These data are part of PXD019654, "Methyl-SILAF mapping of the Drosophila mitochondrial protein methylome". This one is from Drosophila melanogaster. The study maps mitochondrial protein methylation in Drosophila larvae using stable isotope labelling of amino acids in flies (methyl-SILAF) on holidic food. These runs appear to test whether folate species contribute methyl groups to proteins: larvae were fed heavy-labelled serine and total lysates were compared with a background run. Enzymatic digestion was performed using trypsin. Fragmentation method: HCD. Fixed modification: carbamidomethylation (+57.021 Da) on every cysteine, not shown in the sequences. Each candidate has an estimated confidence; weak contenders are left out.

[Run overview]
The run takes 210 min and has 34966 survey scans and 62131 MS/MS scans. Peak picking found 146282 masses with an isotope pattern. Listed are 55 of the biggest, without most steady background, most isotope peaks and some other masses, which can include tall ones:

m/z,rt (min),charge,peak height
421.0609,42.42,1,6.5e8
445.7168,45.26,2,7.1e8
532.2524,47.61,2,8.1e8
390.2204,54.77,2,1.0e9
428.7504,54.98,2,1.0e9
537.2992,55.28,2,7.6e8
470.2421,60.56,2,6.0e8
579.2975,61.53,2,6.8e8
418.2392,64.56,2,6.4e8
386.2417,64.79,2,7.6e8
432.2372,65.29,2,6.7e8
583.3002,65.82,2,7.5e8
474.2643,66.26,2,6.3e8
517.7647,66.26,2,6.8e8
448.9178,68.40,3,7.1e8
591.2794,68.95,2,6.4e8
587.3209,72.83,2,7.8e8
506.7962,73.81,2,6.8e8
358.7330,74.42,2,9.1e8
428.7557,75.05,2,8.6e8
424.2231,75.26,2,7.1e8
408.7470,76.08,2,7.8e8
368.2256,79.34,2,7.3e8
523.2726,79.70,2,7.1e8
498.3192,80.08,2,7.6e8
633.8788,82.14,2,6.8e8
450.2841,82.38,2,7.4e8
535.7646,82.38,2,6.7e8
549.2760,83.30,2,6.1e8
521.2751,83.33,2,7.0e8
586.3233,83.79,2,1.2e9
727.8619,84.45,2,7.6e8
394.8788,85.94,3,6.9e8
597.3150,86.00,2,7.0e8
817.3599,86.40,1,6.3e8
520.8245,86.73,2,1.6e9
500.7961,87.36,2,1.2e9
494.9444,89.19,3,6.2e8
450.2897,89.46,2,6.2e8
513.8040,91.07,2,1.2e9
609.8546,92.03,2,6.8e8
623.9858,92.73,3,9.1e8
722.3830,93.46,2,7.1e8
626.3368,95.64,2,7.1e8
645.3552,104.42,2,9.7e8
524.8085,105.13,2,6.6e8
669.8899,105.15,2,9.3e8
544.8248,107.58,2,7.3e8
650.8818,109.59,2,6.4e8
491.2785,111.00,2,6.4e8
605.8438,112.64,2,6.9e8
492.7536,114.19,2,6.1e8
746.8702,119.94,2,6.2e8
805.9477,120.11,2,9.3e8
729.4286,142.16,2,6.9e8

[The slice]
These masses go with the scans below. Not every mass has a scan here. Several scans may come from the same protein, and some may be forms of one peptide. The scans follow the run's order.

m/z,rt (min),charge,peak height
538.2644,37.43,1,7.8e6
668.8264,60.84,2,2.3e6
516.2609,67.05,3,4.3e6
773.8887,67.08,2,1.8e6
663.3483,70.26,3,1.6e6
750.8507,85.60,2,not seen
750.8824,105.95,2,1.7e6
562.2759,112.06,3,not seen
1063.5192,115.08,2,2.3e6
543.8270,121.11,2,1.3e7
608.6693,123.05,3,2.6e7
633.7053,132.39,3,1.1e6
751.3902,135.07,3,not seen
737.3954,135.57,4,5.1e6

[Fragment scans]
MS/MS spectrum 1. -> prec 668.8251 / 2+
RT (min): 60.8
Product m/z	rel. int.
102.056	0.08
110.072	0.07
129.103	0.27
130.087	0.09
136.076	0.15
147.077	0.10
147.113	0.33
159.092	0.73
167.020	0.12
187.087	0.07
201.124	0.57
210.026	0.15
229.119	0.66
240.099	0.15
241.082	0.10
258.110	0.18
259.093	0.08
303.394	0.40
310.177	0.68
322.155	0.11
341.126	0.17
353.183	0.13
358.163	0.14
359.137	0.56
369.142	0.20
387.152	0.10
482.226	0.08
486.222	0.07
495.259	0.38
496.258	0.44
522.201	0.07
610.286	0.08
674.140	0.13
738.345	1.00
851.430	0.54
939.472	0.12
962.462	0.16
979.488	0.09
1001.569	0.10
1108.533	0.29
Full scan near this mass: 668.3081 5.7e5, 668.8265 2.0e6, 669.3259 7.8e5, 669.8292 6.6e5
Suggested sequence: VEEQLAGDGQYK, probability 0.99
From: Glycine--tRNA ligase (GlyRS, Q9VUK8)
Fragment annotation: y7 = 738.345, y2 = 310.177, b2 = 229.119, a2 = 201.124, y8 = 851.430, y4 = 495.259, y1 = 147.113, y10 = 1108.533, y1-H2O = 129.103, int. EEQ-H2O = 369.142, int. EQ = 258.110, y9-NH3 = 962.462, int. EQ-H2O = 240.099, immonium Y = 136.076, b3 = 358.163, int. EE-H2O = 241.082, int. EEQ = 387.152, y9 = 979.488, y1-NH3 = 130.087, immonium E = 102.056, int. EE = 259.093, y5 = 610.286, b4 = 486.222

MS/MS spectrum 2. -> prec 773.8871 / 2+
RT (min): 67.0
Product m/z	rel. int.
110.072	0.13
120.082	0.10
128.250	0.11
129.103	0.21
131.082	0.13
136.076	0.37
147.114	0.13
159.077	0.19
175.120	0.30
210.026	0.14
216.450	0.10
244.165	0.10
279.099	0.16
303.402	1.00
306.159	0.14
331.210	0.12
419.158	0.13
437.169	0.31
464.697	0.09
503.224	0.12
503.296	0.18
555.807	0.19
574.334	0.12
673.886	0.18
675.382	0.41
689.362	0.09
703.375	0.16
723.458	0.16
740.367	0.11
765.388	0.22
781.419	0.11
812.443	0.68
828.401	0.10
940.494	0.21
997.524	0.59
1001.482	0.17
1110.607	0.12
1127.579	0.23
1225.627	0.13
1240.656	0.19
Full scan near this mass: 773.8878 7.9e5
Suggested sequence: SAYDLGQHTAATGVR, probability 0.99
From: Glycine--tRNA ligase (GlyRS, Q9VUK8)
Fragment annotation: y8 = 812.443, y10 = 997.524, y7 = 675.382, immonium Y = 136.076, b4 = 437.169, y1 = 175.120, y9 = 940.494, b2 = 159.077, y11^2+ = 555.807, y5 = 503.296, int. YD = 279.099, immonium H = 110.072, b4-H2O = 419.158, y12 = 1225.627, a2 = 131.082, y6 = 574.334, y3 = 331.210, y11 = 1110.607

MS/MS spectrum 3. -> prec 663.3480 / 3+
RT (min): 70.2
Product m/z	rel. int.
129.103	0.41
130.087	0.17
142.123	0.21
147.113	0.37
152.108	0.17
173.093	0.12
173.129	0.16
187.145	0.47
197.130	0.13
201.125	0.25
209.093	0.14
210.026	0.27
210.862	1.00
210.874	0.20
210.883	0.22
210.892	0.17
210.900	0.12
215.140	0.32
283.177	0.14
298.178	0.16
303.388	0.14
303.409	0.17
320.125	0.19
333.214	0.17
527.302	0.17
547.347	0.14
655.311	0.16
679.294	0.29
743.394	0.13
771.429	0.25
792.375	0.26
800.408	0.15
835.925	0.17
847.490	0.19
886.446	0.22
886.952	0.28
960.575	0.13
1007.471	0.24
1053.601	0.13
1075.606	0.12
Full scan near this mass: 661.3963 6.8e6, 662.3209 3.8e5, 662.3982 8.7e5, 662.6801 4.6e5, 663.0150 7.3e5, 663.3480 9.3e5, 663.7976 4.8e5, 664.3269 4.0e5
Suggested sequence: LTTADGQSHDLGKDTISVK as its M+2 isotope, probability 0.99
From: Glycine--tRNA ligase (GlyRS, Q9VUK8)
Fragment annotation: a2 = 187.145, y1-H2O = 129.103, y1 = 147.113, b2 = 215.140, y17^2+ isotope = 886.952, y17^2+ = 886.446, y8 = 847.490, y1-NH3 = 130.087, y16^2+ = 835.925, y3 = 333.214, b3-H2O = 298.178, y15^2+ = 800.408, y5 = 547.347, y9 = 960.575, b2-H2O = 197.130, y10 = 1075.606

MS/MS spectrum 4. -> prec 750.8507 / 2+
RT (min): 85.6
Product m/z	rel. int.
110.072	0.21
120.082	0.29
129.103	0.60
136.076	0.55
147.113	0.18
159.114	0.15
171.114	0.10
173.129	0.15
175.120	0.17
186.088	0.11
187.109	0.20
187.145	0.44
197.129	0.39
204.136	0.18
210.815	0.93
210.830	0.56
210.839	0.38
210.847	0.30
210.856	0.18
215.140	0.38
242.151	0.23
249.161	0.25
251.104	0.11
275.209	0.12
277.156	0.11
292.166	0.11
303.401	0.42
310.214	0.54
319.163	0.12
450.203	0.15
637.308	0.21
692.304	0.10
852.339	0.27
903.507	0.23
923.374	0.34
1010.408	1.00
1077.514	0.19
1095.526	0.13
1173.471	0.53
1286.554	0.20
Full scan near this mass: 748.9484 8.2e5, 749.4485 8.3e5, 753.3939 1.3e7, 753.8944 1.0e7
Suggested sequence: LTLYSACNQMDGK, probability 0.99
From: Glycine--tRNA ligase (GlyRS, Q9VUK8)
Fragment annotation: y9 = 1010.408, y1-H2O = 129.103, immonium Y = 136.076, b3-H2O = 310.214, y10 = 1173.471, a2 = 187.145, b2-H2O = 197.129, b2 = 215.140, y8 = 923.374, y7 = 852.339, int. LY-CO = 249.161, y11 = 1286.554, y2-NH3 = 187.109, y1 = 147.113, y2 = 204.136, y4 = 450.203, y3 = 319.163, int. LY = 277.156, int. YS = 251.104, y6 = 692.304

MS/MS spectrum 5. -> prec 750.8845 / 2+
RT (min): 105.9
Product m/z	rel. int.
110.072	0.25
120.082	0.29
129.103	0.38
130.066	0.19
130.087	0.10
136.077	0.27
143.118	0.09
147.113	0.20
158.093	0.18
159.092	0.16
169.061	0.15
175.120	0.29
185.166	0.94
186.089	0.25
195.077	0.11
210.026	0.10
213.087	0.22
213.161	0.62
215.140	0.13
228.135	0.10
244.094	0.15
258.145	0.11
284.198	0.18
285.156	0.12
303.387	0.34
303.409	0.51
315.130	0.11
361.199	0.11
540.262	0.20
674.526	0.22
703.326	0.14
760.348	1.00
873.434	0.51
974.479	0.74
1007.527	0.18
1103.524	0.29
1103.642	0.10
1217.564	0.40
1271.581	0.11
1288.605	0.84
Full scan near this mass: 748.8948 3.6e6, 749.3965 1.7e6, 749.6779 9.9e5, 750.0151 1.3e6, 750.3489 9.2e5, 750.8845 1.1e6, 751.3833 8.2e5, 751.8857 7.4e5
Suggested sequence: LVANETLGYYMAR, probability 0.99
From: Glycine--tRNA ligase (GlyRS, Q9VUK8)
Fragment annotation: y6 = 760.348, a2 = 185.166, y11 = 1288.605, y8 = 974.479, b2 = 213.161, y7 = 873.434, y10 = 1217.564, y1 = 175.120, y9 = 1103.524, immonium Y = 136.077, int. AN = 186.089, y4 = 540.262, y1-NH3 = 158.093, b3 = 284.198, int. NE = 244.094, y5 = 703.326, int. TL = 215.140, int. VAN = 285.156, y11-NH3 = 1271.581, int. ANE = 315.130

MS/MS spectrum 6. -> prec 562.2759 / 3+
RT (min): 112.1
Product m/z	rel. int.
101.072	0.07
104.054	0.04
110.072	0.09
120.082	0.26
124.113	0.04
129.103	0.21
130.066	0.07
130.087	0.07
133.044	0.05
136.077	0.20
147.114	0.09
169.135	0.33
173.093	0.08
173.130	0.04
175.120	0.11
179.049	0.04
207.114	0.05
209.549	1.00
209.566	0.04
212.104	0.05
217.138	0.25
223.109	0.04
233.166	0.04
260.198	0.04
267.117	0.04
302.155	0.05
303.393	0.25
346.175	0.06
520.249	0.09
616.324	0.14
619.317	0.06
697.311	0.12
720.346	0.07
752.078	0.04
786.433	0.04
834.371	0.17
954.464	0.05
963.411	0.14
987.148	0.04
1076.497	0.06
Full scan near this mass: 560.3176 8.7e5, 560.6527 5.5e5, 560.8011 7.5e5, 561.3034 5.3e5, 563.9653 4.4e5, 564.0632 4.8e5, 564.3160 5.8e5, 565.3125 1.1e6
Suggested sequence: IMYSLLEHSFQCR as its M+1 isotope, probability 0.99
From: Glycine--tRNA ligase (GlyRS, Q9VUK8)
Fragment annotation: immonium F = 120.082, a2 = 217.138, immonium Y = 136.077, y6 = 834.371, y7 = 963.411, y5 = 697.311, y1 = 175.120, immonium H = 110.072, y11^2+ = 720.346, immonium Q = 101.072, y8 = 1076.497, immonium C(cam) = 133.044, immonium M = 104.054

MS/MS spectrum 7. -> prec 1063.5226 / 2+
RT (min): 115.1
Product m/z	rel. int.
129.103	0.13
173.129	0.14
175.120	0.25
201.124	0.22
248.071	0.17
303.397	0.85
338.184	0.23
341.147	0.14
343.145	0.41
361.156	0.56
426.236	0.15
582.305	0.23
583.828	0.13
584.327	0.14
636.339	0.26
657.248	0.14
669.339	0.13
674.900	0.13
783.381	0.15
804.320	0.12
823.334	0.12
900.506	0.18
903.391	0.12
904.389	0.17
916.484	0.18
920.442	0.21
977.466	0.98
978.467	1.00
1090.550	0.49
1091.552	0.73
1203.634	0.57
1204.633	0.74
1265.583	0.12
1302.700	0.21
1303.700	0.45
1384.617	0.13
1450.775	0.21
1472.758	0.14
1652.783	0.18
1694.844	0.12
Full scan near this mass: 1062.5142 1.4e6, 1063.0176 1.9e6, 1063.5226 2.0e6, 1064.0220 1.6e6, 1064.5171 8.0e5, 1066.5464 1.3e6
Suggested sequence: CSILPLSNNTDFQPYTQK, probability 0.60; else something else, probability 0.40
From: Glycine--tRNA ligase (GlyRS, Q9VUK8), if the peptide is right
Fragment annotation: b3 = 361.156, b3-H2O = 343.145, y5 = 636.339, y14 = 1652.783, b2 = 248.071, y1-H2O = 129.103

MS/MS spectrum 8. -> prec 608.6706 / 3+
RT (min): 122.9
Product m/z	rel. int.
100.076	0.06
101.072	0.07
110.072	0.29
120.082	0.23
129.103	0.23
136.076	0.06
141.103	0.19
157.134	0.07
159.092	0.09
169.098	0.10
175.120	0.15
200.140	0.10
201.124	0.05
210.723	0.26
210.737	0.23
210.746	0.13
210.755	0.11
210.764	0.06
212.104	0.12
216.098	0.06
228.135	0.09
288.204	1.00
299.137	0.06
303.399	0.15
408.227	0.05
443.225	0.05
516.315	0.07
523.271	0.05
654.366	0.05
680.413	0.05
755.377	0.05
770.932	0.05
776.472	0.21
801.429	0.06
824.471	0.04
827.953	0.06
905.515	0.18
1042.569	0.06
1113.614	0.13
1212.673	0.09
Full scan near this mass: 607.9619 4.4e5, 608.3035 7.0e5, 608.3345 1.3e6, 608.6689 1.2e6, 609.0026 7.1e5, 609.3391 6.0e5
Suggested sequence: APNSQLVAHEFILDIR as its M+1 isotope, probability 0.90
From: Glycine cleavage system P protein (Gldc, Q9VH09)
Fragment annotation: y2 = 288.204, immonium H = 110.072, immonium F = 120.082, y6 = 776.472, a2 = 141.103, y7 = 905.515, y1 = 175.120, y9 = 1113.614, int. PN = 212.104, b2 = 169.098, y10 = 1212.673, immonium Q = 101.072, y4 = 516.315, y8 = 1042.569, int. SQ = 216.098, int. PNS = 299.137, y14^2+ = 827.953, int. NSQL = 443.225, y13^2+ = 770.932

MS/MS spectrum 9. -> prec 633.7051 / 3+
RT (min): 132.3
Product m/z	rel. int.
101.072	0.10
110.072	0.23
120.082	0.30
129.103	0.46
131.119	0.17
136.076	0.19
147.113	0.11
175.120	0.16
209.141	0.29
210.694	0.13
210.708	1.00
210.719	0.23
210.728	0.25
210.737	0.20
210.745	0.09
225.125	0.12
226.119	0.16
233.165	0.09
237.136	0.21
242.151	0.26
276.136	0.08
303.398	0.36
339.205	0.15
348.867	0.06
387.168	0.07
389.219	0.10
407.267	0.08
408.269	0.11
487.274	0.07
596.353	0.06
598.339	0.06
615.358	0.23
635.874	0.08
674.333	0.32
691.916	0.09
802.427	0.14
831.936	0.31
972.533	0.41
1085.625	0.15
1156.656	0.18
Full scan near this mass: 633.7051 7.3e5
Suggested sequence: IQQFLLAIGIKPECLR, probability 0.99
From: Glycine--tRNA ligase (GlyRS, Q9VUK8)
Fragment annotation: y8 = 972.533, y5 = 674.333, immonium F = 120.082, b2 = 242.151, y10 = 1156.656, y1 = 175.120, y9 = 1085.625, y6 = 802.427, b2-NH3 = 225.125, immonium Q = 101.072, int. QFL = 389.219, y12^2+ = 691.916

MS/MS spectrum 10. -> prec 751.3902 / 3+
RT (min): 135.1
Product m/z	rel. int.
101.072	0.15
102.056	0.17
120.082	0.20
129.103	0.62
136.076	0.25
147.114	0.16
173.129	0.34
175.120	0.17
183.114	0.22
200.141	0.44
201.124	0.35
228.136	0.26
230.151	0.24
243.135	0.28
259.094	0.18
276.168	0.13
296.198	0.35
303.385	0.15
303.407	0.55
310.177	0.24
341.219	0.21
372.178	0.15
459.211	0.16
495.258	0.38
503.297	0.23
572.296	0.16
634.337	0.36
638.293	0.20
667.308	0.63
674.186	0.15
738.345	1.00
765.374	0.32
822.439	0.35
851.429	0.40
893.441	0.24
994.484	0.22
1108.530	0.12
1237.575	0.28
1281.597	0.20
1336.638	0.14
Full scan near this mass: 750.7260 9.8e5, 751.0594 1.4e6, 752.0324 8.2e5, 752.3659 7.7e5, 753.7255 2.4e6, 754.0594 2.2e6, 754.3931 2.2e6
Suggested sequence: LSLEEITKVEEQLAGDGQYK as its M+2 isotope, probability 0.99
From: Glycine--tRNA ligase (GlyRS, Q9VUK8)
Fragment annotation: y7 = 738.345, y6 = 667.308, y1-H2O = 129.103, y8 = 851.429, y4 = 495.258, b2 = 201.124, b3-H2O = 296.198, a2 = 173.129, int. LE = 243.135, y11 = 1237.575, immonium Y = 136.076, y2 = 310.177, int. TK = 230.151, b2-H2O = 183.114, int. EE = 259.094, immonium E = 102.056, int. SLEE = 459.211, y1 = 147.114, b5 = 572.296, immonium Q = 101.072, int. LEE = 372.178, y12 = 1336.638, y10 = 1108.530

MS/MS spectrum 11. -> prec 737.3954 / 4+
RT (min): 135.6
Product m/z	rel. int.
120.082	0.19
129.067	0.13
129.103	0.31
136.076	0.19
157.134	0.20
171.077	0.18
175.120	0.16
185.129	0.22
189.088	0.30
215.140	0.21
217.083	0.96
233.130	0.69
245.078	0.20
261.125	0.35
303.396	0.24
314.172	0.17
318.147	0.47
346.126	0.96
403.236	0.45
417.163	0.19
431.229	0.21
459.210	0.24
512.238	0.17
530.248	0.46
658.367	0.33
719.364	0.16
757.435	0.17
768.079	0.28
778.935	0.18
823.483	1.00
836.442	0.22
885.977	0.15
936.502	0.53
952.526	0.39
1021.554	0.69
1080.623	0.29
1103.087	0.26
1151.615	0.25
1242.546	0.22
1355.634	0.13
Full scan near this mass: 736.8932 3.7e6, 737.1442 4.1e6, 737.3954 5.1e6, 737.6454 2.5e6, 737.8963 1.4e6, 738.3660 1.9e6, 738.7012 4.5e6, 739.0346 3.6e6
Suggested sequence: TDEIAIPYGITVDFDTLKEPHTVTLR as its M+2 isotope, probability 0.99
From: Glycine--tRNA ligase (GlyRS, Q9VUK8)
Fragment annotation: y7 = 823.483, b2 = 217.083, b3 = 346.126, int. PY-CO = 233.130, y18^2+ = 1021.554, y16^2+ = 936.502, int. PYG = 318.147, b5 = 530.248, y7-H2O^2+ = 403.236, y8 = 952.526, int. PY = 261.125, a2 = 189.088, y9 = 1080.623, y20^3+ = 768.079, y19^2+ = 1103.087, y20^2+ = 1151.615, b4 = 459.210, y14^2+ = 836.442, int. IA = 185.129, int. IPYG = 431.229, int. IT = 215.140, int. DE = 245.078, int. IA-CO = 157.134, immonium F = 120.082, immonium Y = 136.076, y13^2+ = 778.935, b5-H2O = 512.238, int. EIA = 314.172, y1 = 175.120, y15^2+ = 885.977

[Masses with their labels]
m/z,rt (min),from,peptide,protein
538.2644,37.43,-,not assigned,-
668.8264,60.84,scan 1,VEEQLAGDGQYK,GlyRS
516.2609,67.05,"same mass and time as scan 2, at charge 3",SAYDLGQHTAATGVR,GlyRS
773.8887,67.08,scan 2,SAYDLGQHTAATGVR,GlyRS
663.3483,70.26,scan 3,LTTADGQSHDLGKDTISVK as its M+2 isotope,GlyRS
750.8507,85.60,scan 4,LTLYSACNQMDGK,GlyRS
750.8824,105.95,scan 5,LVANETLGYYMAR,GlyRS
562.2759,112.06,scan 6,IMYSLLEHSFQCR as its M+1 isotope,GlyRS
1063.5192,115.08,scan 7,CSILPLSNNTDFQPYTQK (uncertain),"GlyRS, if the peptide is right"
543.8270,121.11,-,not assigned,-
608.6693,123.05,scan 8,APNSQLVAHEFILDIR as its M+1 isotope,Gldc
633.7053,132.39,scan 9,IQQFLLAIGIKPECLR,GlyRS
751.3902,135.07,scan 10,LSLEEITKVEEQLAGDGQYK as its M+2 isotope,GlyRS
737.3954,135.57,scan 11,TDEIAIPYGITVDFDTLKEPHTVTLR as its M+2 isotope,GlyRS

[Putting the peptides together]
- Scans 1, 2, 3, 4, 5, 6, 9, 10 and 11: 9 peptides of Glycine--tRNA ligase (GlyRS, Q9VUK8). These scans cover residues 405-417, 432-460, 497-511, 554-592, 617-629 and 694-719 of its 765 residues. Scan 7 may belong here too.